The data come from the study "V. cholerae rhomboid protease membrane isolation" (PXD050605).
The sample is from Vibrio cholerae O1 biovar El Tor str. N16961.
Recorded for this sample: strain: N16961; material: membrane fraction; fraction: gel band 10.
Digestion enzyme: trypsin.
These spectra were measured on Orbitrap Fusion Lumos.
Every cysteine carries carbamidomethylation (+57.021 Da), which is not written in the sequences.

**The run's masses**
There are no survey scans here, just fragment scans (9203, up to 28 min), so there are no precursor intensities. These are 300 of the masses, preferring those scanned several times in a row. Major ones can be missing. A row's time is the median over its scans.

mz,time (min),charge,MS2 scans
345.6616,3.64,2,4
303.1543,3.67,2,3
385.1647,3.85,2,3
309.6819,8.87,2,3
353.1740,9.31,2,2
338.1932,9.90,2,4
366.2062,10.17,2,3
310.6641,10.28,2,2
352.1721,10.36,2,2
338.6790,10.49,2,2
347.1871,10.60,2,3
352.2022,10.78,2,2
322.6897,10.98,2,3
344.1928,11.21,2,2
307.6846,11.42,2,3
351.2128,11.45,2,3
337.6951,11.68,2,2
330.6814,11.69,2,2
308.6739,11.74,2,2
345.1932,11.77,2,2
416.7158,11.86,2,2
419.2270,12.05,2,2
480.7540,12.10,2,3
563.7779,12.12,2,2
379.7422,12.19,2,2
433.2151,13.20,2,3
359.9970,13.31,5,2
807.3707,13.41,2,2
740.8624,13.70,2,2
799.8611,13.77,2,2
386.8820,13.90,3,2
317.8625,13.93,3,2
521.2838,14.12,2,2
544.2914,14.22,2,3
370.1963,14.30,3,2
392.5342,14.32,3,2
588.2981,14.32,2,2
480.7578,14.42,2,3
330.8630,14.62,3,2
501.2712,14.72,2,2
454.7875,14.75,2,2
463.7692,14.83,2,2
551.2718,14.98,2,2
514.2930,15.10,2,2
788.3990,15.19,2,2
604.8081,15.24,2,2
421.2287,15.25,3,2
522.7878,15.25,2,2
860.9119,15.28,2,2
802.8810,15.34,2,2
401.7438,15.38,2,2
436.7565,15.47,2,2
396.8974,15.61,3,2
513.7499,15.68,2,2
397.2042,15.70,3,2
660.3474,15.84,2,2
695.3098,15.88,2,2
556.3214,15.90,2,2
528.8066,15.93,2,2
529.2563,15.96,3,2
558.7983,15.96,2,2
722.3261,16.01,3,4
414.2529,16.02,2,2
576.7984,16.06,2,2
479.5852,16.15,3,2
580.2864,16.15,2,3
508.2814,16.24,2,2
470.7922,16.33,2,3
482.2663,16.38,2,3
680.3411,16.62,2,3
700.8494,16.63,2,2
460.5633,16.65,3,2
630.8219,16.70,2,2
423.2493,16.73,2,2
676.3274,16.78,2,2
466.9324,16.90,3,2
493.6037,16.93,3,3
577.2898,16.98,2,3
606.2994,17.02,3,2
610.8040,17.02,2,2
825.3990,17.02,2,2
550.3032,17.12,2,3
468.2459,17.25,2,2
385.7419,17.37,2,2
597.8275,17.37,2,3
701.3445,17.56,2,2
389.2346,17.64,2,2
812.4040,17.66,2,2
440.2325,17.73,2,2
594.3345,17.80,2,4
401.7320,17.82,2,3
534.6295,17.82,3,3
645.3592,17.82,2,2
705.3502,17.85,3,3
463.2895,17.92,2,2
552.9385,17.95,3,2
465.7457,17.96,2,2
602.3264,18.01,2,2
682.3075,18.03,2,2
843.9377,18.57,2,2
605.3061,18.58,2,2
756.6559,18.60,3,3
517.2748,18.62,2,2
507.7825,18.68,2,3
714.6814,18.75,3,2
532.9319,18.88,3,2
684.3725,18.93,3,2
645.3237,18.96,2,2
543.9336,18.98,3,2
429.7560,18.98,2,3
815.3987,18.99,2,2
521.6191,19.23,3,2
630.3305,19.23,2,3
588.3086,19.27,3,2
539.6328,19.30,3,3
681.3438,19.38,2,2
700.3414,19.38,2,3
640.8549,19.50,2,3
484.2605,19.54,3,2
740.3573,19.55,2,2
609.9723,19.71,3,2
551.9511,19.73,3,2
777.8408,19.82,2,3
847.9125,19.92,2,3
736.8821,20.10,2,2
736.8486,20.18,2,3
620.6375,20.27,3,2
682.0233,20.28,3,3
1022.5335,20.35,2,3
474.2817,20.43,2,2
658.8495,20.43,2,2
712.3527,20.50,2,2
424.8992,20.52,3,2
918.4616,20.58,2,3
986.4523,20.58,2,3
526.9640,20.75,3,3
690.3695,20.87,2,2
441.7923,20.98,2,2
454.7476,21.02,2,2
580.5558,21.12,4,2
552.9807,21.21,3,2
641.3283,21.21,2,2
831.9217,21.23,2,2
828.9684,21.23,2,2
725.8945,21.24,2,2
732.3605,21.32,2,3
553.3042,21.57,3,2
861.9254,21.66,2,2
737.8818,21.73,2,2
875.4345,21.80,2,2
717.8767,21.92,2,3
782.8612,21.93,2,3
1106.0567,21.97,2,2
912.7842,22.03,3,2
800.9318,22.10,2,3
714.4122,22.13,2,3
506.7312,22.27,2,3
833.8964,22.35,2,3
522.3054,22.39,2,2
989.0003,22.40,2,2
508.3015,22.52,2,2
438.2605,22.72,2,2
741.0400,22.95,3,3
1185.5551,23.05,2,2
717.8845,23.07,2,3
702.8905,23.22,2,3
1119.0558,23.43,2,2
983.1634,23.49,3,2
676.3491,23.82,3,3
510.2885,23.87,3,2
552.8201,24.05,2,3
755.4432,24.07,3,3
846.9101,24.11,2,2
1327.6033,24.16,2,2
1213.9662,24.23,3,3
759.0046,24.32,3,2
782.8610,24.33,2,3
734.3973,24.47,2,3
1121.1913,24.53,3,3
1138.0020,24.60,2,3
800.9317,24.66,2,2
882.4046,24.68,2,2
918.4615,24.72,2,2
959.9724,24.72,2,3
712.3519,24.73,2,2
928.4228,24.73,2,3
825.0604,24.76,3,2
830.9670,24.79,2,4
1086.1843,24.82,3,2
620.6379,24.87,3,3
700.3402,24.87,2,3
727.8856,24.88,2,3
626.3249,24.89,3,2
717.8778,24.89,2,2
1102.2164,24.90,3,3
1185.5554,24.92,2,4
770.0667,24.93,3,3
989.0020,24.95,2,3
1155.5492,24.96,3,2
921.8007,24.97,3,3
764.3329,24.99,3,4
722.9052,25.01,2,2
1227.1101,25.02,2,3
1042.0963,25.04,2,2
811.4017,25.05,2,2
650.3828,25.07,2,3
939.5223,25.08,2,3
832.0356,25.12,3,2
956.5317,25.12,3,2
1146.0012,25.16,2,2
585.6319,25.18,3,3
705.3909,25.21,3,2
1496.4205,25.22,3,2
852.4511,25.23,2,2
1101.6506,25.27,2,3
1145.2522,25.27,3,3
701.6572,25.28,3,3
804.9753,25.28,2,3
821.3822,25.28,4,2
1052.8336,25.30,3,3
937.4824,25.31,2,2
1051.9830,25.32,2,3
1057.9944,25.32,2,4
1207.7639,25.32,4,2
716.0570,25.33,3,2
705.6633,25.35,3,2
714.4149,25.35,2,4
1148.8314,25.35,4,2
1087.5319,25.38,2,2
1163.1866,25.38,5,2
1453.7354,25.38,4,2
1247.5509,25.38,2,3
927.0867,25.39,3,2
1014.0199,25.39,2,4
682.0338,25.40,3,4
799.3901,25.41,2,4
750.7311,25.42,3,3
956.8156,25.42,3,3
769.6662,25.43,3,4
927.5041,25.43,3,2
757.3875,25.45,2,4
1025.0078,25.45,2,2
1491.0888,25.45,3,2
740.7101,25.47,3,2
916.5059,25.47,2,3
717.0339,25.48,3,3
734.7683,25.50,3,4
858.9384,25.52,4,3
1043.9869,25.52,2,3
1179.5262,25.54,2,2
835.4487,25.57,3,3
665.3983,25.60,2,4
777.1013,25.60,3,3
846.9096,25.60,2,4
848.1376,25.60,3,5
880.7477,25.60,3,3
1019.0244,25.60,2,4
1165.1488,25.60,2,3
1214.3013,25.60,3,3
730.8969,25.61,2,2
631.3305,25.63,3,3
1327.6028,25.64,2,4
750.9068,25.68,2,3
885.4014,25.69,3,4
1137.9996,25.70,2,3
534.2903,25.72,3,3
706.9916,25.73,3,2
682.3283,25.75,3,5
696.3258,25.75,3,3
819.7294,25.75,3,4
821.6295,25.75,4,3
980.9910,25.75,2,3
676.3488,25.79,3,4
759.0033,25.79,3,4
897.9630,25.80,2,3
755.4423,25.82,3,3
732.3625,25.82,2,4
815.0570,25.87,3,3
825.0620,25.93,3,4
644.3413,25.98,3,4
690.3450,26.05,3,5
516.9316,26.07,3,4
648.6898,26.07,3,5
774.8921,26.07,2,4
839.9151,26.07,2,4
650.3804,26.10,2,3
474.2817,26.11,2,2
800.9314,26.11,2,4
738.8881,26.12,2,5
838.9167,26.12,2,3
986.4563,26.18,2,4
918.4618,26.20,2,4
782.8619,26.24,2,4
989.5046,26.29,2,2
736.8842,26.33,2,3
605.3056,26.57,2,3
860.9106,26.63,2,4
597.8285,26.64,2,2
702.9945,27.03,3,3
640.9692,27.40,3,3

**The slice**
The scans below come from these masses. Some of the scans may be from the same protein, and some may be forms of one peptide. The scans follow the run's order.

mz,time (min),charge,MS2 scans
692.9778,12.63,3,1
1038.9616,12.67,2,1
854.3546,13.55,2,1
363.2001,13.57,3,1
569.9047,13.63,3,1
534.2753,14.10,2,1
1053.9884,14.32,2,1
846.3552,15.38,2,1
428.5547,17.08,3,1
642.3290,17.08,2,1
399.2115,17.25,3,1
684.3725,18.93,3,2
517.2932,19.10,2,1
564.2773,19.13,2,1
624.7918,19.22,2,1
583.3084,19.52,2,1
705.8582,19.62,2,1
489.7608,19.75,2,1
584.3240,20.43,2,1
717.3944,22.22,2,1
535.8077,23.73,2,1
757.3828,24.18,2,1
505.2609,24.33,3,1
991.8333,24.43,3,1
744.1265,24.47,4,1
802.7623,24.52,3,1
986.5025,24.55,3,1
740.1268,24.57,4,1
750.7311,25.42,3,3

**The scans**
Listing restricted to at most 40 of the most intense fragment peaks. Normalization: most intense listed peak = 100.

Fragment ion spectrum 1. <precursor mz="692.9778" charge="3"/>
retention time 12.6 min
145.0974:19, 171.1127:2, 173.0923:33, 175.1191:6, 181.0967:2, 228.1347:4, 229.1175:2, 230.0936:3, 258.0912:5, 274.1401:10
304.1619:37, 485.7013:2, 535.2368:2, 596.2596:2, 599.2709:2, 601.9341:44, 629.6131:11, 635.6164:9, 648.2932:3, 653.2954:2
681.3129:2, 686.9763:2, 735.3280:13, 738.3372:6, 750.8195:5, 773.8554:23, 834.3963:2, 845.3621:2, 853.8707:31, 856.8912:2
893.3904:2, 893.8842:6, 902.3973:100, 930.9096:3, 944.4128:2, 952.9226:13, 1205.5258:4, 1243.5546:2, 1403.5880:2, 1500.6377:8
Candidate peptides:
1) TATPCANRPNCVSTQDER | almost certain, 99%
From: Uncharacterized protein (VC_2378, Q9KPI9)
Peak assignments: a2+ = 145.10; b2+ = 173.09; y1+ = 175.12; int. PC = 258.09; b3+ = 274.14; y2+ = 304.16; int. PCANR = 599.27; y15+++ = 601.93; y16+++ = 635.62; y5+ = 648.29; y11++ = 681.31; parent-H2O+++ = 686.98; y6+ = 735.33; y12++ = 738.34; y13++ = 773.86; y7+ = 834.40; y14-NH3++ = 845.36; y14++ = 853.87; y15-H2O++ = 893.39; y15-NH3++ = 893.88; y15++ = 902.40; y16-NH3++ = 944.41; y16++ = 952.92; y10+ = 1205.53

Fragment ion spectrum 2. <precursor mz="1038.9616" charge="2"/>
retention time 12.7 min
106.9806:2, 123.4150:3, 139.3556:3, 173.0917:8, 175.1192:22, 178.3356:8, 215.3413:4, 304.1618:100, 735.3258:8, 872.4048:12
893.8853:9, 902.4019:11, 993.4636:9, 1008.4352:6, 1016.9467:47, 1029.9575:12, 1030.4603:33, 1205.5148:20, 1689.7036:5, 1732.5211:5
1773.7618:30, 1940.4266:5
The same neutral mass as scan 1, at another charge and at about the same time. The peaks in common include scan 1's b2+, y1+, y2+, y6+, y10+ and y15++.
Candidate peptides:
1) TATPCANRPNCVSTQDER | highly likely, 90%
From: Uncharacterized protein (VC_2378, Q9KPI9)
Peak assignments: b2+ = 173.09; y1+ = 175.12; y2+ = 304.16; y6+ = 735.33; b8+ = 872.40; y15-NH3++ = 893.89; y15++ = 902.40; parent-H2O++ = 1029.96; y10+ = 1205.51; y14-NH3+ = 1689.70; b16+ = 1773.76

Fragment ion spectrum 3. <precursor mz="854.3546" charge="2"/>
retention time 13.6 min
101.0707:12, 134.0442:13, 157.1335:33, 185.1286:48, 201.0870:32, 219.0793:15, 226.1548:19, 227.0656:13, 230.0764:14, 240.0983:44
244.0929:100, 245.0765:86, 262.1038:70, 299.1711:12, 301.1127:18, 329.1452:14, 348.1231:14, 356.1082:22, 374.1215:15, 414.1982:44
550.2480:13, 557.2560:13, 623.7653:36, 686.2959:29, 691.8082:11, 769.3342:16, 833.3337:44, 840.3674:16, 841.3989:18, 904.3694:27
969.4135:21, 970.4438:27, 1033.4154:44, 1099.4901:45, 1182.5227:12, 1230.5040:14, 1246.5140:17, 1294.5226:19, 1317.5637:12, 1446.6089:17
Candidate peptides:
1) IANDPKSDEEM(ox)AEQD | almost certain, 99%
From: RNA-binding protein (VC_0159, Q9KVI6)
Peak assignments: imm Q = 101.07; y1+ = 134.04; a2+ = 157.13; b2+ = 185.13; int. AE = 201.09; int. M(ox)A = 219.08; int. PK = 226.15; int. ND = 230.08; y2-H2O+ = 244.09; y2-NH3+ = 245.08; y2+ = 262.10; b3+ = 299.17; int. AND = 301.11; int. AEQ = 329.15; int. EM(ox)A = 348.12; y3-NH3+ = 374.12; b4+ = 414.20; b10++ = 550.25; int. PKSDE = 557.26; b11++ = 623.77; int. PKSDEE = 686.30; b8+ = 841.40; b9+ = 970.44; b10+ = 1099.49; b11-CH4SO+ = 1182.52; y11-CH4SO+ = 1230.50; b11+ = 1246.51; y11+ = 1294.52; b12+ = 1317.56; b13+ = 1446.61

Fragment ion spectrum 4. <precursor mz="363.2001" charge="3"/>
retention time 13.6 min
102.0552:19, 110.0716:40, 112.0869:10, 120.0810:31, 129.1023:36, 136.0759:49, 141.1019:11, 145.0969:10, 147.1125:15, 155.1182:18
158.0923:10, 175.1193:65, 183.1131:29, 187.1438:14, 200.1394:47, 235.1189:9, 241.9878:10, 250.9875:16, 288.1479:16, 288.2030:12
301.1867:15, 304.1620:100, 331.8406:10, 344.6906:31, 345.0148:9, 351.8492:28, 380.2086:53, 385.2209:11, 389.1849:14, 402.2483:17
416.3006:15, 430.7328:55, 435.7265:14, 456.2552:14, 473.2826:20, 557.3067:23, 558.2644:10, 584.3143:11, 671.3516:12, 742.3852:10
Candidate peptides:
1) NLTAIRDER | almost certain, 99%
From: Cytochrome c biogenesis ATP-binding export protein CcmA (ccmA, Q9KQE3)
Peak assignments: imm E = 102.06; imm R-NH3 = 112.09; y1-NH3+ = 158.09; y1+ = 175.12; a2+ = 200.14; y4++ = 288.15; a3+ = 301.19; y2+ = 304.16; y5++ = 344.69; y6++ = 380.21; int. IRD = 385.22; y7++ = 430.73; int. AIRD = 456.26; y4-NH3+ = 558.26; y5-NH3+ = 671.35; y6-NH3+ = 742.39

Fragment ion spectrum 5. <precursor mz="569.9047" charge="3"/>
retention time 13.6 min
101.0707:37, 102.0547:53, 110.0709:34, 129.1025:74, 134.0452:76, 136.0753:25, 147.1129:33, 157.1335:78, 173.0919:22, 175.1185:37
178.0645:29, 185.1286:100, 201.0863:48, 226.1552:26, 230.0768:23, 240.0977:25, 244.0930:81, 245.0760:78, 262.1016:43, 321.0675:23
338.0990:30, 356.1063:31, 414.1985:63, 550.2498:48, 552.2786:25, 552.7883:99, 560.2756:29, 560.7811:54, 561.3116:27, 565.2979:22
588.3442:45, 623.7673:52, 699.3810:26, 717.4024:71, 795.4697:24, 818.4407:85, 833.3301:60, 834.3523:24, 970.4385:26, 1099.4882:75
The same neutral mass as scan 3, at another charge and at about the same time. The peaks in common include that scan's b2+, b4+, b9+, b10+, b10++, b11++, y1+ and y2+.
Candidate peptides:
1) IANDPKSDEEM(ox)AEQD | almost certain, 99%
From: RNA-binding protein (VC_0159, Q9KVI6)
Peak assignments: imm Q = 101.07; imm E = 102.05; y1+ = 134.05; a2+ = 157.13; b2+ = 185.13; y2-H2O+ = 244.09; y2-NH3+ = 245.08; y2+ = 262.10; b4+ = 414.20; b10++ = 550.25; b11++ = 623.77; b9+ = 970.44; b10+ = 1099.49

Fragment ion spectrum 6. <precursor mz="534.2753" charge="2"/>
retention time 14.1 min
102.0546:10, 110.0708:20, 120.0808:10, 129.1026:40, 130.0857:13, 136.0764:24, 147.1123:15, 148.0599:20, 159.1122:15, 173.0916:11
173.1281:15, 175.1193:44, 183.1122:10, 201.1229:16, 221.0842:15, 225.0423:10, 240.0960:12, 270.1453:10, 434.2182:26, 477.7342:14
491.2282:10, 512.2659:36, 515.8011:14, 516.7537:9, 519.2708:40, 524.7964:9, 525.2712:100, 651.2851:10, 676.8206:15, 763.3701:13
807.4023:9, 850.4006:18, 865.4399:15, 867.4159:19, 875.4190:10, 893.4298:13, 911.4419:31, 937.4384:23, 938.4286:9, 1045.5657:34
Candidate peptides: unidentified

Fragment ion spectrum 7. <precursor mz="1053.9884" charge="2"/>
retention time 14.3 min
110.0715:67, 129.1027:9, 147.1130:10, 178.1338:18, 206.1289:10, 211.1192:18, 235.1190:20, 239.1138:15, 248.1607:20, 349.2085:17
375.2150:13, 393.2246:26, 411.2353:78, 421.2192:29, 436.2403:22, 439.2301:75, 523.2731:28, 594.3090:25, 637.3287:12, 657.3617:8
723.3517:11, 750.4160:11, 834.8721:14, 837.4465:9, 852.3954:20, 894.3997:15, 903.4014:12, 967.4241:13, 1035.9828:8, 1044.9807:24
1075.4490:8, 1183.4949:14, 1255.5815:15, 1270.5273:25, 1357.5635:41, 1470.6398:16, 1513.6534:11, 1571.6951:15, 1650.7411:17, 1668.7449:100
Candidate peptides:
1) LSTHPTLSSSEDEEASSTTK | almost certain, 99%
From: RNA-binding protein (VC_0159, Q9KVI6)
Peak assignments: imm H = 110.07; y1-H2O+ = 129.10; y1+ = 147.11; int. TH-CO = 211.12; int. HP = 235.12; int. TH = 239.11; y2+ = 248.16; y3+ = 349.21; a4+ = 411.24; b4-H2O+ = 421.22; y4+ = 436.24; b4+ = 439.23; y5+ = 523.27; y6+ = 594.31; b6+ = 637.33; y7+ = 723.35; b7+ = 750.42; y16++ = 834.87; b8+ = 837.45; y8+ = 852.40; y17-H2O++ = 894.40; y17++ = 903.40; y9+ = 967.42; parent-H2O++ = 1044.98; y11+ = 1183.49; b12+ = 1255.58; y12+ = 1270.53; y13+ = 1357.56; y14+ = 1470.64; b14+ = 1513.65; y15+ = 1571.70; y16-H2O+ = 1650.74; y16+ = 1668.74

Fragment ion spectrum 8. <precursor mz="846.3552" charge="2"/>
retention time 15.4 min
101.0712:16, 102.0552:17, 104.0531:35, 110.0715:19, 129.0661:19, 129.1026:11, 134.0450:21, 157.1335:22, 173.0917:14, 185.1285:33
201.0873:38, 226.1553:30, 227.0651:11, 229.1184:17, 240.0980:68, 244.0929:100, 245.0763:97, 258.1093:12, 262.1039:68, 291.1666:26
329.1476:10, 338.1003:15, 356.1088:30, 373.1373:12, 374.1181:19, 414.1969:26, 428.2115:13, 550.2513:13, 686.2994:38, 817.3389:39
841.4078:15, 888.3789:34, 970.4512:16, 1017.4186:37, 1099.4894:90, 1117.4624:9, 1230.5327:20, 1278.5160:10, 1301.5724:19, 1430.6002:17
Compared with scan 5, the neutral mass is about 16.00 Da lighter. Recurring here: that scan's b2+, b4+, b9+, b10+, b10++, y1+ and y2+.
Candidate peptides:
1) IANDPKSDEEMAEQD | almost certain, 99%
From: RNA-binding protein (VC_0159, Q9KVI6)
Peak assignments: imm Q = 101.07; imm E = 102.06; imm M = 104.05; y1+ = 134.05; a2+ = 157.13; int. AE-CO = 173.09; b2+ = 185.13; int. AE = 201.09; int. PK = 226.16; int. EQ-H2O = 240.10; y2-H2O+ = 244.09; y2-NH3+ = 245.08; int. EQ = 258.11; y2+ = 262.10; int. AEQ = 329.15; y3-H2O+ = 373.14; y3-NH3+ = 374.12; b4+ = 414.20; int. DPKS = 428.21; b10++ = 550.25; int. PKSDEE = 686.30; b8+ = 841.41; b9+ = 970.45; b10+ = 1099.49; b11+ = 1230.53; y11+ = 1278.52; b12+ = 1301.57; b13+ = 1430.60

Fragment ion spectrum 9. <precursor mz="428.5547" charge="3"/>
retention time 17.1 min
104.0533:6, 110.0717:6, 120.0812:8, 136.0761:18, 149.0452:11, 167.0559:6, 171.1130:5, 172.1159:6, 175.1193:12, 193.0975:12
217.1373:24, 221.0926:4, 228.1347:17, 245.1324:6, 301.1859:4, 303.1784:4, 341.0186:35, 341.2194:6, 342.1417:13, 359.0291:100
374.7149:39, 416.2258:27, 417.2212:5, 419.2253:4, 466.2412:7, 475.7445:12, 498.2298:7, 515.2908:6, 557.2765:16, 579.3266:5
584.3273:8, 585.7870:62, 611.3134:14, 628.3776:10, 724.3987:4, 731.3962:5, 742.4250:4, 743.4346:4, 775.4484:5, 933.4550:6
Candidate peptides:
1) IGYSDFGVNRR | almost certain, 99%
From: Uncharacterized protein (VC_2378, Q9KPI9)
Peak assignments: imm F = 120.08; imm Y = 136.08; b2+ = 171.11; y1+ = 175.12; y6++ = 374.71; y8++ = 475.74; y9++ = 557.28; y5-NH3+ = 584.33; y10++ = 585.79; y6-NH3+ = 731.40; y8-NH3+ = 933.46
Likely co-fragmented peptide: LNLVPGSR [z=2] - b2+ = 228.13; b3+ = 341.22; y4+ = 416.23; y5+ = 515.29; y6+ = 628.38; y7+ = 742.43

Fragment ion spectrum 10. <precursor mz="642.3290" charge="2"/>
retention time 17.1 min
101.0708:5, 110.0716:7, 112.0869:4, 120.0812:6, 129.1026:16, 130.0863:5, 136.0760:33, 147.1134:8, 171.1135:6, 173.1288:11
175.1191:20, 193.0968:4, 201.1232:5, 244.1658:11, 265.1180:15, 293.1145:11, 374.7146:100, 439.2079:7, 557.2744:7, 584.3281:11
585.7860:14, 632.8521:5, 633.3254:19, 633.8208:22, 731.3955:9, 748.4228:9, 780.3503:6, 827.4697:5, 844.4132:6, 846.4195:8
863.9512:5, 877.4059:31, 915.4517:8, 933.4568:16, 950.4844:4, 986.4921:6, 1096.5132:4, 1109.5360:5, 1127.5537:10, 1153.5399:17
The same neutral mass as scan 9, at another charge and at about the same time. The peaks in common include that scan's b2+, y1+, y6++, y9++ and y10++.
Candidate peptides:
1) IGYSDFGVNRR | almost certain, 99%
From: Uncharacterized protein (VC_2378, Q9KPI9)
Peak assignments: imm R-NH3 = 112.09; imm F = 120.08; imm Y = 136.08; b2+ = 171.11; y1+ = 175.12; y6++ = 374.71; y9++ = 557.27; y5-NH3+ = 584.33; y10++ = 585.79; parent-H2O++ = 633.33; parent-NH3++ = 633.82; y6-NH3+ = 731.40; y6+ = 748.42; y7-NH3+ = 846.42; y8-NH3+ = 933.46; y8+ = 950.48; y9-NH3+ = 1096.51; b10+ = 1109.54; y10-NH3+ = 1153.54

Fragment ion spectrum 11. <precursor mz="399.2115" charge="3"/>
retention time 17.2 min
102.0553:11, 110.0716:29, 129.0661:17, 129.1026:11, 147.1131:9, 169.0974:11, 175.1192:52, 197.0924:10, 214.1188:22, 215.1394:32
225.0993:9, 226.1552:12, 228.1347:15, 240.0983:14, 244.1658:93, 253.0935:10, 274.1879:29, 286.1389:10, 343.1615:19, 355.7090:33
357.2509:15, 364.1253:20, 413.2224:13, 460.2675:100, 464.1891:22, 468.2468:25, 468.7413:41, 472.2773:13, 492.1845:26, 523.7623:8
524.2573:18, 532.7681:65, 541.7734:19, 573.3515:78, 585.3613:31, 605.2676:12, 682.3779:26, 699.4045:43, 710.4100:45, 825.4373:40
Candidate peptides:
1) IEQDHLWVR | almost certain, 99%
From: Uncharacterized protein (VC_2378, Q9KPI9)
Peak assignments: imm E = 102.06; imm H = 110.07; y1+ = 175.12; a2+ = 215.14; int. DH-CO = 225.10; int. DH = 253.09; y2+ = 274.19; y5++ = 355.71; y6++ = 413.22; y3+ = 460.27; y7-H2O++ = 468.25; y7-NH3++ = 468.74; y8-H2O++ = 532.77; y8++ = 541.77; y4+ = 573.35; b5-H2O+ = 605.27; y5+ = 710.41; y6+ = 825.44
Likely co-fragmented peptide: VNLDIPK [z=2] - y1+ = 147.11; b2+ = 214.12; y2+ = 244.17; y3+ = 357.25; y4+ = 472.28; y5+ = 585.36; y6+ = 699.40

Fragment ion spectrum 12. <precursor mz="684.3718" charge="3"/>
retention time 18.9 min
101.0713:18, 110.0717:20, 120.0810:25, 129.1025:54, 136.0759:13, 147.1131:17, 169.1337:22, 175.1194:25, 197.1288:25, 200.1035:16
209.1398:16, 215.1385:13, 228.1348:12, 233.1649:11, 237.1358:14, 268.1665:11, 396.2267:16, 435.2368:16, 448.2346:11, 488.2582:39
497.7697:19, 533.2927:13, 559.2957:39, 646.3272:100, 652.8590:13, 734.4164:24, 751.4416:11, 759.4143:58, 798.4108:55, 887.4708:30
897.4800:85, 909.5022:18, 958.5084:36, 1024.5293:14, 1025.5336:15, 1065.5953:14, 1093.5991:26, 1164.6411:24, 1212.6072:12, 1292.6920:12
Candidate peptides:
1) VGLAGREDVPVAQLSAGQQR | almost certain, 98%
From: Cytochrome c biogenesis ATP-binding export protein CcmA (ccmA, Q9KQE3)
Peak assignments: imm Q = 101.07; a2+ = 129.10; int. VP-CO = 169.13; y1+ = 175.12; int. VP = 197.13; int. AQ = 200.10; int. PVA = 268.17; int. PVAQ = 396.23; y8-H2O++ = 435.24; y4+ = 488.26; b10++ = 497.77; y5+ = 559.30; y6+ = 646.33; y7+ = 759.41; b8+ = 798.41; y8+ = 887.47; b9+ = 897.48; y9+ = 958.51; b11+ = 1093.60; b12+ = 1164.64; b13+ = 1292.69

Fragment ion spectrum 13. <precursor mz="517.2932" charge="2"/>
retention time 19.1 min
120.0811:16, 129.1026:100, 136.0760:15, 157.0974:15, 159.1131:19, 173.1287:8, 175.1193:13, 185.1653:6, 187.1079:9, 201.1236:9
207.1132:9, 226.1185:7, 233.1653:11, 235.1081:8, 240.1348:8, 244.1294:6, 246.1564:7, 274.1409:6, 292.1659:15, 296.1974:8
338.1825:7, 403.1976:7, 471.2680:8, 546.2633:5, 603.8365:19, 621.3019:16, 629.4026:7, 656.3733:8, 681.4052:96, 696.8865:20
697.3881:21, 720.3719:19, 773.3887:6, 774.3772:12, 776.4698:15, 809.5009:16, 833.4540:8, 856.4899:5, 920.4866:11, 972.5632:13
Candidate peptides:
1) ISIVEIM(ox)GR | highly likely, 90%
From: ATP-dependent 6-phosphofructokinase (pfkA, Q9KNP2)
Peak assignments: a2+ = 173.13; y1+ = 175.12; b2+ = 201.12; b3-H2O+ = 296.20; y5+ = 621.30; y6-CH4SO+ = 656.37; y6+ = 720.37; y7+ = 833.45; y8-CH4SO+ = 856.49; y8+ = 920.49
Likely co-fragmented peptide: GVSVSFYKPIAQPR [z=3] - b2+ = 157.10; b3+ = 244.13; y4+ = 471.27; y6+ = 681.41; y7+ = 809.50; y8+ = 972.56

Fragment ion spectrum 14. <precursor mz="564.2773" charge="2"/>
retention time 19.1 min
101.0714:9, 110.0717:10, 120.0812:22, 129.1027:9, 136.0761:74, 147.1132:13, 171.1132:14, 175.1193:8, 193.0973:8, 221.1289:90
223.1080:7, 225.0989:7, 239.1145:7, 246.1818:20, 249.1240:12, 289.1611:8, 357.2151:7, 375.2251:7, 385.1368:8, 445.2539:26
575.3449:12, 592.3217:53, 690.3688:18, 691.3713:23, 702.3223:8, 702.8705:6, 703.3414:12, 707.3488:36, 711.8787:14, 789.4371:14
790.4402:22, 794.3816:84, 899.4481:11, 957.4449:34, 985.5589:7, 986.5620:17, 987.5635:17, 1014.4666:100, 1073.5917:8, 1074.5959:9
Relative to scan 10, the neutral mass is about 156.10 Da lighter. Shared peaks include scan 10's b2+ and y1+. Moved by the same mass: that scan's y6+ to 592.32 (y5+ here), y8+ to 794.38 (y7+ here).
Candidate peptides:
1) IGYSDFGVNR | almost certain, 99%
From: Uncharacterized protein (VC_2378, Q9KPI9)
Peak assignments: imm F = 120.08; imm Y = 136.08; b2+ = 171.11; y1+ = 175.12; y2+ = 289.16; y4+ = 445.25; y5+ = 592.32; y6+ = 707.35; y7+ = 794.38; y8+ = 957.44; y9+ = 1014.47
Likely co-fragmented peptide: TFQTHSPVVDSIEVK [z=3] - y1+ = 147.11; y2+ = 246.18; b2+ = 249.12; y3+ = 375.23; y5+ = 575.34; y6+ = 690.37; b6+ = 702.32; y7+ = 789.44; y9+ = 985.56

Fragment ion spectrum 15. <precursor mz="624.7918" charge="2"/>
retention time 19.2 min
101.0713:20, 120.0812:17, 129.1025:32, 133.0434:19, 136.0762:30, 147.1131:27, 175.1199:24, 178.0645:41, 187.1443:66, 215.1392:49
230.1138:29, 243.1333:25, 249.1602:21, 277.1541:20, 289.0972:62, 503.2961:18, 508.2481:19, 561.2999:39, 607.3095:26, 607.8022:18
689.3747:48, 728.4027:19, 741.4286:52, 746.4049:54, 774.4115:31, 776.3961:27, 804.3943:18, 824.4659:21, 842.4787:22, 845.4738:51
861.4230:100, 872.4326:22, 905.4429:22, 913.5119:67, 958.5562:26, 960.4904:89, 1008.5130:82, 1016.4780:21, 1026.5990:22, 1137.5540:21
Candidate peptides:
1) CQVGDWSLQR | almost certain, 99%
From: MSHA biogenesis protein MshP (VC_0413, Q9KUV1)
Peak assignments: imm Q = 101.07; a1+ = 133.04; y1+ = 175.12; b2+ = 289.10; y4+ = 503.30; y5+ = 689.37; y6+ = 804.39; y7+ = 861.42; y8+ = 960.49
Likely co-fragmented peptide: LRVSVADTALVDQDKLK [z=3] - y1+ = 147.11; b7+ = 741.43; y6+ = 746.40; b8+ = 842.48; y7+ = 845.47; b9+ = 913.51; y8+ = 958.56; b10+ = 1026.60

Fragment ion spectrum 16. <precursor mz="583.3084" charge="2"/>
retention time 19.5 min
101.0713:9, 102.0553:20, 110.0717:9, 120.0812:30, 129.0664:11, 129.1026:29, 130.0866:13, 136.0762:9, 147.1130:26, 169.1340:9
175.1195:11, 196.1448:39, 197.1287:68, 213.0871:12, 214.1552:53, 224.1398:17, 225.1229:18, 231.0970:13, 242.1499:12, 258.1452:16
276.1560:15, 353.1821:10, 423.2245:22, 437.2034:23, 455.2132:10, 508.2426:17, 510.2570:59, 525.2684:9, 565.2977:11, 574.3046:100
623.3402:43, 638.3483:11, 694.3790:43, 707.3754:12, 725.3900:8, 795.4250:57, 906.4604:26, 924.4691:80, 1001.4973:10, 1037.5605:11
Candidate peptides:
1) QIETALSFEK | almost certain, 99%
From: Glutamine--fructose-6-phosphate aminotransferase [isomerizing] (glmS, Q9KUM8)
Peak assignments: a1+ = 101.07; imm E = 102.06; imm F = 120.08; y1-H2O+ = 129.10; y1-NH3+ = 130.09; y1+ = 147.11; int. ET-H2O = 213.09; a2+ = 214.16; b2-H2O+ = 224.14; b2-NH3+ = 225.12; int. ET = 231.10; b2+ = 242.15; y2-H2O+ = 258.15; y2+ = 276.16; b3-H2O+ = 353.18; y3+ = 423.22; b4-NH3+ = 455.21; y4+ = 510.26; b5-H2O+ = 525.27; parent-H2O++ = 574.30; y5+ = 623.34; b6-H2O+ = 638.35; y6+ = 694.38; b7-H2O+ = 725.39; y7+ = 795.43; y8-H2O+ = 906.46; y8+ = 924.47; b9-H2O+ = 1001.50; y9+ = 1037.56

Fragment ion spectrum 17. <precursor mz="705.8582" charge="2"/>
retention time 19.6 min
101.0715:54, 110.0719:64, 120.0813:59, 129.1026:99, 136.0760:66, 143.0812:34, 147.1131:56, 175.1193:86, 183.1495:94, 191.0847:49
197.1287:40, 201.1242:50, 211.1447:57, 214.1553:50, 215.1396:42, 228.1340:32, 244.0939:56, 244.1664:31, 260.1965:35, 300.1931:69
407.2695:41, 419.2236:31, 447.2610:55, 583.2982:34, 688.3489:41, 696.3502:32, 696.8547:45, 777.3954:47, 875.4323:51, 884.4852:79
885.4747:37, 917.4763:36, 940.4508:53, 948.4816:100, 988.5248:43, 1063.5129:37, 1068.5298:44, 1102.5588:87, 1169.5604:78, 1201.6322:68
Candidate peptides:
1) QLTGAYGTVVMDR | highly likely, 90%
From: Glutamine--fructose-6-phosphate aminotransferase [isomerizing] (glmS, Q9KUM8)
Peak assignments: a1+ = 101.07; imm Y = 136.08; y1+ = 175.12; a2+ = 214.16; int. TVV = 300.19; parent-H2O++ = 696.85; y7+ = 777.40; y8+ = 940.45; y10+ = 1068.53; y11+ = 1169.56

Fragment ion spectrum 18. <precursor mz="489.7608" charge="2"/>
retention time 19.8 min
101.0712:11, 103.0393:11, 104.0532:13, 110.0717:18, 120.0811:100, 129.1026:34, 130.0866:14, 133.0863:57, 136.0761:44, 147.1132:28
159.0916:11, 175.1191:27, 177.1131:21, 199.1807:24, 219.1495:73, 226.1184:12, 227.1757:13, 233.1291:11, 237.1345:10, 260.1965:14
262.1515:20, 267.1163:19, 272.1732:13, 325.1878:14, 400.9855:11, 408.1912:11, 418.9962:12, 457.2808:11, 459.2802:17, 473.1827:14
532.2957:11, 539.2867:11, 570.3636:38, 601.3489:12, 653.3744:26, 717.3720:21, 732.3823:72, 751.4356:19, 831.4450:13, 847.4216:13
Candidate peptides:
1) FVDDLELK | almost certain, 99%
From: Uncharacterized protein (VC_2378, Q9KPI9)
Peak assignments: imm F = 120.08; y1-H2O+ = 129.10; y1-NH3+ = 130.09; y1+ = 147.11; a2+ = 219.15; y2+ = 260.20; y6+ = 732.38; y7+ = 831.45

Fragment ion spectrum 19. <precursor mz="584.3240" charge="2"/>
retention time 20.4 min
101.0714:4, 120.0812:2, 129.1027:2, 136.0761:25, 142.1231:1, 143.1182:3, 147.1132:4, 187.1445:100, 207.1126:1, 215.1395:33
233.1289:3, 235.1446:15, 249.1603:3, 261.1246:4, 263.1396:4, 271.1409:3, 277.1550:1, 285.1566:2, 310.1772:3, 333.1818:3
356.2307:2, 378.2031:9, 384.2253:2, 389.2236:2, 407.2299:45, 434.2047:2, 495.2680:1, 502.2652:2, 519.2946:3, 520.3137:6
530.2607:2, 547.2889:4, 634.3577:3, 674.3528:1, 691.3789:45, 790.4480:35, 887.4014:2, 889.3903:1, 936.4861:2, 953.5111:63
Candidate peptides:
1) TLYVGNLPYK | almost certain, 99%
From: RNA-binding protein (VC_0159, Q9KVI6)
Peak assignments: y1-H2O+ = 129.10; imm Y = 136.08; y1+ = 147.11; a2+ = 187.14; b2+ = 215.14; int. PY-CO = 233.13; int. YV-CO = 235.14; int. LY-CO = 249.16; int. PY = 261.12; int. YV = 263.14; int. VGN = 271.14; int. LY = 277.16; int. GNL = 285.16; y2+ = 310.18; b3+ = 378.20; int. VGNL = 384.23; y3+ = 407.23; int. YVGN = 434.20; y4+ = 520.31; y5+ = 634.36; y6-NH3+ = 674.35; y6+ = 691.38; y7+ = 790.45; y8-NH3+ = 936.49; y8+ = 953.51

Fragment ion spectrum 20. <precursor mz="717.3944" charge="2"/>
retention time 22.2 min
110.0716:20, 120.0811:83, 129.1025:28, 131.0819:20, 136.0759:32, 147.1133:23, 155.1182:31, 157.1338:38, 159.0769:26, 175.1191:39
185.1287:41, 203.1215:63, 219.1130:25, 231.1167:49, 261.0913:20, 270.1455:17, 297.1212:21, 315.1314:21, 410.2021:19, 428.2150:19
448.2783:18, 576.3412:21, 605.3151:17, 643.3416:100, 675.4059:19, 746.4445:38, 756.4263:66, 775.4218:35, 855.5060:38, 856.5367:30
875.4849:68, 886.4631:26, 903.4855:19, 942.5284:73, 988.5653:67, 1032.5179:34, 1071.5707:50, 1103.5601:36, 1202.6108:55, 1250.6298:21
Candidate peptides:
1) SASSLLEAVQTTVK | almost certain, 99%
From: Glutamine--fructose-6-phosphate aminotransferase [isomerizing] (glmS, Q9KUM8)
Peak assignments: y1-H2O+ = 129.10; a2+ = 131.08; y1+ = 147.11; b2+ = 159.08; b4-H2O+ = 315.13; b5-H2O+ = 428.22; y4+ = 448.28; y5+ = 576.34; y6+ = 675.41; y7+ = 746.44; y8+ = 875.48; y9+ = 988.57
Likely co-fragmented peptide: LAFAEQGIEELSK [z=2] - b2+ = 185.13; y5+ = 605.32; y7+ = 775.42; y8+ = 903.49; y9+ = 1032.52; y10+ = 1103.56; y11+ = 1250.63

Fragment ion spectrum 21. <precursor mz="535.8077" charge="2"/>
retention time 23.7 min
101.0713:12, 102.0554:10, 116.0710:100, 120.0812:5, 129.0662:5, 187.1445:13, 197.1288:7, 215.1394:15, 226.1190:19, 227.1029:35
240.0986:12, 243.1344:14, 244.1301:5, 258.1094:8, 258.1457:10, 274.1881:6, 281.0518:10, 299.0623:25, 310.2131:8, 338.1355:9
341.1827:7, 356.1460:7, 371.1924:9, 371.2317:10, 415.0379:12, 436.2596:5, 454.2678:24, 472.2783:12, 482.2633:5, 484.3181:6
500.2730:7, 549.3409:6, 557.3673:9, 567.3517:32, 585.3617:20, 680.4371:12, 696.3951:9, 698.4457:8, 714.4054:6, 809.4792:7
Candidate peptides:
1) LTLSGLLEQP | almost certain, 99%
From: Uncharacterized protein (VC_2378, Q9KPI9)
Peak assignments: imm Q = 101.07; imm E = 102.06; y1+ = 116.07; a2+ = 187.14; b2-H2O+ = 197.13; b2+ = 215.14; y2-H2O+ = 226.12; y2-NH3+ = 227.10; int. EQ-H2O = 240.10; int. LE = 243.13; y2+ = 244.13; int. EQ = 258.11; int. LSG = 258.15; b3-H2O+ = 310.21; y3-NH3+ = 356.15; int. LEQ = 371.19; int. LSGL = 371.23; b5-H2O+ = 454.27; b5+ = 472.28; a6+ = 557.37; b6-H2O+ = 567.35; b6+ = 585.36; b7-H2O+ = 680.44; b7+ = 698.45; b8-H2O+ = 809.48

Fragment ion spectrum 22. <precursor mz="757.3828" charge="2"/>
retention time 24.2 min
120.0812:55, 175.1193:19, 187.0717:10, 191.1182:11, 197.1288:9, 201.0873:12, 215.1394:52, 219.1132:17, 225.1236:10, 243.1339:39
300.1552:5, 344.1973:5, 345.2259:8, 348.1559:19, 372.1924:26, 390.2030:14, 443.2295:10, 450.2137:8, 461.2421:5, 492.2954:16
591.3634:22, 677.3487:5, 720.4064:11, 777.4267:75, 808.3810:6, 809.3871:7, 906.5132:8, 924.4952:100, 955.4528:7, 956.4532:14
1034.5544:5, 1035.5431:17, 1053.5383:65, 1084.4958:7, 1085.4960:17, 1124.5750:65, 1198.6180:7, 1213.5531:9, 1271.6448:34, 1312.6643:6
Candidate peptides:
1) ELFAEFGEVFAVR | highly likely, 90%
From: RNA-binding protein (VC_0159, Q9KVI6)
Peak assignments: imm F = 120.08; y1+ = 175.12; int. GE = 187.07; int. FA-CO = 191.12; int. AE = 201.09; a2+ = 215.14; int. FA = 219.11; b2-H2O+ = 225.12; b2+ = 243.13; y3+ = 345.23; int. FAE = 348.16; b3-H2O+ = 372.19; b3+ = 390.20; b4-H2O+ = 443.23; b4+ = 461.24; y4+ = 492.30; y5+ = 591.36; y6+ = 720.41; y7+ = 777.43; y8+ = 924.50; y9+ = 1053.54; y10+ = 1124.58; y11+ = 1271.64

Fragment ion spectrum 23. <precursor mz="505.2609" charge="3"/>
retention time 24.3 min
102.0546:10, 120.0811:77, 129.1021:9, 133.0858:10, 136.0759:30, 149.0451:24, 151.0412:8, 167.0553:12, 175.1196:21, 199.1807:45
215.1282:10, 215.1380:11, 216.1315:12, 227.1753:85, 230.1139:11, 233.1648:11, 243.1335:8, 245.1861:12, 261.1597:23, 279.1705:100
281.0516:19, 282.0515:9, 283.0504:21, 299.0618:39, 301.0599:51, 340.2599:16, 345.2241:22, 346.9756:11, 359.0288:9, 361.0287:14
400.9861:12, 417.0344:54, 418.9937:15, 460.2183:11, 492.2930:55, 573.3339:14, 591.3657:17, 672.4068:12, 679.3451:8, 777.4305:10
Same neutral mass as scan 22, in a different charge state and at about the same time. The peaks in common include that scan's b2+, y1+, y3+, y4+, y5+ and y7+.
Candidate peptides:
1) ELFAEFGEVFAVR | almost certain, 99%
From: RNA-binding protein (VC_0159, Q9KVI6)
Peak assignments: a1+ = 102.05; imm F = 120.08; y1+ = 175.12; a2+ = 215.14; b2+ = 243.13; y3+ = 345.22; y4+ = 492.29; y5+ = 591.37; y7+ = 777.43

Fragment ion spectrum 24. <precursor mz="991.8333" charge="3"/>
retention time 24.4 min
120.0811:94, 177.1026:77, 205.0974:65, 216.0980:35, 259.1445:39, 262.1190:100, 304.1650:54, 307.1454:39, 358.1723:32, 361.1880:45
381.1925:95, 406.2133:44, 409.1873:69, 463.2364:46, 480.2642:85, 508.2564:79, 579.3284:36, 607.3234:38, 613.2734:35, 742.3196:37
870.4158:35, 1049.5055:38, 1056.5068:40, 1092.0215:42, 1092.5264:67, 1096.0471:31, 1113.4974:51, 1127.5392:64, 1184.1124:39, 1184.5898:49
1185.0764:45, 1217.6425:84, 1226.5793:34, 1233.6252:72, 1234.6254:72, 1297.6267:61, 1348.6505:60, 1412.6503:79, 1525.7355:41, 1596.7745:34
Candidate peptides:
1) GFGFVVIAASQAQTAIDALNEKEYM(ox)QR | almost certain, 99%
From: RNA-binding protein (VC_0159, Q9KVI6)
Peak assignments: imm F = 120.08; a2+ = 177.10; b2+ = 205.10; int. SQ = 216.10; b3+ = 262.12; int. GFV = 304.17; y4++ = 307.15; int. AASQ = 358.17; a4+ = 381.19; b4+ = 409.19; a5+ = 480.26; b5+ = 508.26; a6+ = 579.33; b6+ = 607.32; y4+ = 613.27; y5+ = 742.32; y6+ = 870.42; y8-CH4SO+ = 1049.51; y18++ = 1056.51; y19++ = 1092.02; y19++ M+1 = 1092.53; y8+ = 1113.50; y20++ = 1127.54; y9+ = 1226.58; y22++ = 1233.63; y10+ = 1297.63; y11-CH4SO+ = 1348.65; y11+ = 1412.65; y12+ = 1525.74; y13+ = 1596.77

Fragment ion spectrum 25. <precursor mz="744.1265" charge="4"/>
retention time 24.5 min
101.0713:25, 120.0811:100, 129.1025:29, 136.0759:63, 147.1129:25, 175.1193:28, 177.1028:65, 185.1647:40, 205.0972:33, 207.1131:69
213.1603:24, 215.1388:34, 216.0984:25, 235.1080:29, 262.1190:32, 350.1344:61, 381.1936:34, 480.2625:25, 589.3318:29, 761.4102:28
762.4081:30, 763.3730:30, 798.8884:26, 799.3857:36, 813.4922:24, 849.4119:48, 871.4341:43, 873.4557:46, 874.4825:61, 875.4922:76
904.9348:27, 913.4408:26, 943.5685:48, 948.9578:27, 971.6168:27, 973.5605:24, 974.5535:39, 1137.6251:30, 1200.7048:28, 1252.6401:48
Candidate peptides:
1) GFGFVVIAASQAQTAIDALNEKEYM(ox)QR | highly likely, 90%
From: RNA-binding protein (VC_0159, Q9KVI6)
Peak assignments: imm Q = 101.07; imm F = 120.08; imm Y = 136.08; y1+ = 175.12; a2+ = 177.10; b2+ = 205.10; b3+ = 262.12; y12++ = 763.37; y13++ = 798.89; y13++ M+1 = 799.39; y14++ = 849.41; y15-NH3++ = 904.93; y15++ = 913.44; y16++ = 948.96

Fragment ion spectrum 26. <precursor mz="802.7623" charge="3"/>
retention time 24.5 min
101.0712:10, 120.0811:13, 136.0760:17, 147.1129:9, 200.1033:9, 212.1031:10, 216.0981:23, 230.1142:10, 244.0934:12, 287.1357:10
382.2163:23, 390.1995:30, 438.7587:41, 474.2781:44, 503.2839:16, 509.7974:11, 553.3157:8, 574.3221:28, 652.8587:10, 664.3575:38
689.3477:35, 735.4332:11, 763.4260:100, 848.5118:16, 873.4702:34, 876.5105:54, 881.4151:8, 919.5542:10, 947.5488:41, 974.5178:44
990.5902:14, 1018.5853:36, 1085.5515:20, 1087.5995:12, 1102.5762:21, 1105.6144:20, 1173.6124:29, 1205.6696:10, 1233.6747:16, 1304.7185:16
Candidate peptides:
1) RGFGFVVIAASQAQTAIDALNEK | almost certain, 99%
From: RNA-binding protein (VC_0159, Q9KVI6)
Peak assignments: imm Q = 101.07; imm F = 120.08; y1+ = 147.11; int. QA = 200.10; int. QT-H2O = 212.10; int. SQ = 216.10; int. QT = 230.11; int. NE = 244.09; int. ASQ = 287.14; b7++ = 382.22; y3+ = 390.20; b8++ = 438.76; b9++ = 474.28; y4+ = 503.28; b10++ = 509.80; b11++ = 553.32; y5+ = 574.32; b13++ = 652.86; b6+ = 664.36; y6+ = 689.35; a7+ = 735.43; b7+ = 763.43; a8+ = 848.51; y8+ = 873.47; b8+ = 876.51; a9+ = 919.55; b9+ = 947.55; y9+ = 974.52; a10+ = 990.59; b10+ = 1018.59; y10-NH3+ = 1085.55; b11-H2O+ = 1087.60; y10+ = 1102.58; b11+ = 1105.61; y11+ = 1173.61; b12+ = 1233.67; b13+ = 1304.72

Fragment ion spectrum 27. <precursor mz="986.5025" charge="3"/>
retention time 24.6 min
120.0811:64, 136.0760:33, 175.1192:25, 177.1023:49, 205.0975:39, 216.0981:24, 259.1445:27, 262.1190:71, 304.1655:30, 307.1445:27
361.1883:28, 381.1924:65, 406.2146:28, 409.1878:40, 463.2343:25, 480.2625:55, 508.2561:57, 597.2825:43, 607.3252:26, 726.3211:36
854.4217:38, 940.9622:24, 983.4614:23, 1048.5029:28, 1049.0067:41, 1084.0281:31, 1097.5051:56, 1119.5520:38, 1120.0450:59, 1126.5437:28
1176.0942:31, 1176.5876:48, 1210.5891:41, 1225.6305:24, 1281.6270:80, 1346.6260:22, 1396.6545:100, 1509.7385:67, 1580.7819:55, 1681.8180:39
Against scan 25, the neutral mass is about 15.99 Da lighter. The peaks in common include scan 25's b2+, b3+ and y1+. Moved by the same mass, divided by the ion's charge: that scan's y16++ to 940.96.
Candidate peptides:
1) GFGFVVIAASQAQTAIDALNEKEYMQR | almost certain, 99%
From: RNA-binding protein (VC_0159, Q9KVI6)
Peak assignments: imm F = 120.08; imm Y = 136.08; y1+ = 175.12; a2+ = 177.10; b2+ = 205.10; int. SQ = 216.10; b3+ = 262.12; int. GFV = 304.17; a4+ = 381.19; b4+ = 409.19; a5+ = 480.26; b5+ = 508.26; y4+ = 597.28; b6+ = 607.33; y5+ = 726.32; y6+ = 854.42; y16++ = 940.96; y7+ = 983.46; y18++ = 1048.50; y18++ M+1 = 1049.01; y19++ = 1084.03; y8+ = 1097.51; y20++ = 1119.55; y20++ M+1 = 1120.05; y21++ = 1176.09; y21++ M+1 = 1176.59; y9+ = 1210.59; y22++ = 1225.63; y10+ = 1281.63; y11+ = 1396.65; y12+ = 1509.74; y13+ = 1580.78; y14+ = 1681.82

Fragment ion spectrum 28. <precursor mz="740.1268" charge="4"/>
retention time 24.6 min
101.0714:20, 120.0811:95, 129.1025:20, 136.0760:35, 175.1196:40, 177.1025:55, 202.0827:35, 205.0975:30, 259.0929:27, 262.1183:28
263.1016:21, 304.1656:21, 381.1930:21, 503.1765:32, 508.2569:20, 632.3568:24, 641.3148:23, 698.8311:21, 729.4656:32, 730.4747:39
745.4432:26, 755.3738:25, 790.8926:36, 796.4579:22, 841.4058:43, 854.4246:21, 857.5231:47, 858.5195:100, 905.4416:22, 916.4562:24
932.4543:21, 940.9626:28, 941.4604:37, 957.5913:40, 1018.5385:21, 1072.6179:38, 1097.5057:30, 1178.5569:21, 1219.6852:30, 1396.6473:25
Same neutral mass as scan 27, at another charge and at about the same time. Recurring here: scan 27's b2+, b3+, b5+, y1+, y6+, y8+, y11+ and y16++.
Candidate peptides:
1) GFGFVVIAASQAQTAIDALNEKEYMQR | almost certain, 99%
From: RNA-binding protein (VC_0159, Q9KVI6)
Peak assignments: imm Q = 101.07; imm F = 120.08; imm Y = 136.08; y1+ = 175.12; a2+ = 177.10; b2+ = 205.10; b3+ = 262.12; int. GFV = 304.17; b5+ = 508.26; y10++ = 641.31; y11++ = 698.83; y12++ = 755.37; y13++ = 790.89; y14++ = 841.41; y6+ = 854.42; y15++ = 905.44; y16-NH3++ = 932.45; y16++ = 940.96; y16++ M+1 = 941.46; y8+ = 1097.51; y11+ = 1396.65

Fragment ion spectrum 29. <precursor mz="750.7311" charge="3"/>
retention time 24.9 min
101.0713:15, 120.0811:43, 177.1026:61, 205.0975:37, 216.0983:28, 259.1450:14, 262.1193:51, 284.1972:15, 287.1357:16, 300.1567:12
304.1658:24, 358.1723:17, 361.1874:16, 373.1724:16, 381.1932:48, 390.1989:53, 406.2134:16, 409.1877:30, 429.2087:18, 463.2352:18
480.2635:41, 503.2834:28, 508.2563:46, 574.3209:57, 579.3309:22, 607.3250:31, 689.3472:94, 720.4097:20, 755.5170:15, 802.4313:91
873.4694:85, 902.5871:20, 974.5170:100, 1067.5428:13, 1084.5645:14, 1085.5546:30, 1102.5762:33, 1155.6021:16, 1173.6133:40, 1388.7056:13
Relative to scan 26, this peptide measures about 156.09 Da lighter. The peaks in common include scan 26's y3+, y4+, y5+, y6+, y8+, y9+, y10+ and y11+. Moved by the same mass: scan 26's b6+ to 508.26 (b5+ here), b7+ to 607.33 (b6+ here), b8+ to 720.41 (b7+ here).
Candidate peptides:
1) GFGFVVIAASQAQTAIDALNEK | almost certain, 99%
From: RNA-binding protein (VC_0159, Q9KVI6)
Peak assignments: imm Q = 101.07; imm F = 120.08; a2+ = 177.10; b2+ = 205.10; int. SQ = 216.10; b3+ = 262.12; int. VIA = 284.20; int. ASQ = 287.14; int. AID = 300.16; int. GFV = 304.17; int. AASQ = 358.17; y3-NH3+ = 373.17; a4+ = 381.19; y3+ = 390.20; b4+ = 409.19; int. QAQT = 429.21; a5+ = 480.26; y4+ = 503.28; b5+ = 508.26; y5+ = 574.32; a6+ = 579.33; b6+ = 607.33; y6+ = 689.35; b7+ = 720.41; y7+ = 802.43; y8+ = 873.47; y9+ = 974.52; y10-H2O+ = 1084.56; y10-NH3+ = 1085.55; y10+ = 1102.58; y11-H2O+ = 1155.60; y11+ = 1173.61; y13+ = 1388.71

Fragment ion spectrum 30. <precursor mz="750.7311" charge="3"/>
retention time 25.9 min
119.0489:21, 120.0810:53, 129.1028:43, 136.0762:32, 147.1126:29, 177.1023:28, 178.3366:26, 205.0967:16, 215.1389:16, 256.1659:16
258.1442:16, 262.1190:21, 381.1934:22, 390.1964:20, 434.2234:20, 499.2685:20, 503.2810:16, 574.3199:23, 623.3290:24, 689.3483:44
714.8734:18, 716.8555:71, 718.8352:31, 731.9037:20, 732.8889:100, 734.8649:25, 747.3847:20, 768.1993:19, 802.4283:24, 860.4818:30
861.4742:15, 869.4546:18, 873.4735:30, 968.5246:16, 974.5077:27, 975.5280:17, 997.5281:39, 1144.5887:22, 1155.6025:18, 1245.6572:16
The same precursor as scan 29. The peaks in common include scan 29's b3+, y3+, y4+, y5+, y6+, y7+, y8+ and y9+.
Candidate peptides:
1) GFGFVVIAASQAQTAIDALNEK | highly likely, 90%
From: RNA-binding protein (VC_0159, Q9KVI6)
Peak assignments: imm F = 120.08; y1-H2O+ = 129.10; y1+ = 147.11; a2+ = 177.10; b2+ = 205.10; y2-H2O+ = 258.14; b3+ = 262.12; y3+ = 390.20; y4+ = 503.28; y5+ = 574.32; y6+ = 689.35; y7+ = 802.43; y8+ = 873.47; y9+ = 974.51; y11-H2O+ = 1155.60
Likely co-fragmented peptide: AAITFHLDVVSAEK [z=2] - b3+ = 256.17; y4+ = 434.22; y7+ = 747.38; b8+ = 869.45; b9+ = 968.52; y9+ = 997.53

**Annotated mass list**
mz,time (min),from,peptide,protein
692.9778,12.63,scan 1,TATPCANRPNCVSTQDER,Uncharacterized protein (Q9KPI9)
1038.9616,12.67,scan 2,TATPCANRPNCVSTQDER,Uncharacterized protein (Q9KPI9)
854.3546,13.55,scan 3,IANDPKSDEEM(ox)AEQD,RNA-binding protein (Q9KVI6)
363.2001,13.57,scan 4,NLTAIRDER,ccmA
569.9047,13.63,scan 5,IANDPKSDEEM(ox)AEQD,RNA-binding protein (Q9KVI6)
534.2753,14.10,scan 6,not assigned,-
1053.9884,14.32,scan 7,LSTHPTLSSSEDEEASSTTK,RNA-binding protein (Q9KVI6)
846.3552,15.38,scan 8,IANDPKSDEEMAEQD,RNA-binding protein (Q9KVI6)
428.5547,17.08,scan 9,IGYSDFGVNRR,Uncharacterized protein (Q9KPI9)
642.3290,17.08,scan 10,IGYSDFGVNRR,Uncharacterized protein (Q9KPI9)
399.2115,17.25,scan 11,IEQDHLWVR,Uncharacterized protein (Q9KPI9)
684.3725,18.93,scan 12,VGLAGREDVPVAQLSAGQQR,ccmA
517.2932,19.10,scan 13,ISIVEIM(ox)GR,pfkA
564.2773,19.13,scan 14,IGYSDFGVNR,Uncharacterized protein (Q9KPI9)
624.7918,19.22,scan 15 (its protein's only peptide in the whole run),CQVGDWSLQR,MSHA biogenesis protein MshP (Q9KUV1) (rests on one peptide)
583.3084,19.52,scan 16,QIETALSFEK,glmS
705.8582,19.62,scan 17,QLTGAYGTVVMDR,glmS
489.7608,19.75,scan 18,FVDDLELK,Uncharacterized protein (Q9KPI9)
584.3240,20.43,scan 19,TLYVGNLPYK,RNA-binding protein (Q9KVI6)
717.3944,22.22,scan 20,SASSLLEAVQTTVK,glmS
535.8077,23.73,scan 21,LTLSGLLEQP,Uncharacterized protein (Q9KPI9)
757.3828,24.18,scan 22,ELFAEFGEVFAVR,RNA-binding protein (Q9KVI6)
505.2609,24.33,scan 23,ELFAEFGEVFAVR,RNA-binding protein (Q9KVI6)
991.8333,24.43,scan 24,GFGFVVIAASQAQTAIDALNEKEYM(ox)QR,RNA-binding protein (Q9KVI6)
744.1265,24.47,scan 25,GFGFVVIAASQAQTAIDALNEKEYM(ox)QR,RNA-binding protein (Q9KVI6)
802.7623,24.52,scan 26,RGFGFVVIAASQAQTAIDALNEK,RNA-binding protein (Q9KVI6)
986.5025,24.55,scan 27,GFGFVVIAASQAQTAIDALNEKEYMQR,RNA-binding protein (Q9KVI6)
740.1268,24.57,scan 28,GFGFVVIAASQAQTAIDALNEKEYMQR,RNA-binding protein (Q9KVI6)
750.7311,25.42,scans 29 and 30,GFGFVVIAASQAQTAIDALNEK,RNA-binding protein (Q9KVI6)

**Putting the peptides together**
- Scans 1, 2, 9, 10, 11, 14, 18 and 21: 6 peptides of Uncharacterized protein (VC_2378, Q9KPI9). These scans cover residues 28-45, 95-111, 116-126 and 135-144 of its 144 residues.
- Scans 3, 5, 7, 8, 19, 22, 23, 24, 25, 26, 27, 28, 29 and 30: 7 peptides of RNA-binding protein (VC_0159, Q9KVI6). These scans cover residues 45-74, 82-94, 105-132 and 138-152 of its 152 residues.
- Scans 4 and 12: 2 peptides of Cytochrome c biogenesis ATP-binding export protein CcmA (ccmA, Q9KQE3). These scans cover residues 6-14 and 118-137 of its 207 residues.
- Scans 16, 17 and 20: 3 peptides of Glutamine--fructose-6-phosphate aminotransferase [isomerizing] (glmS, Q9KUM8). These scans cover residues 138-164 and 445-454 of its 610 residues.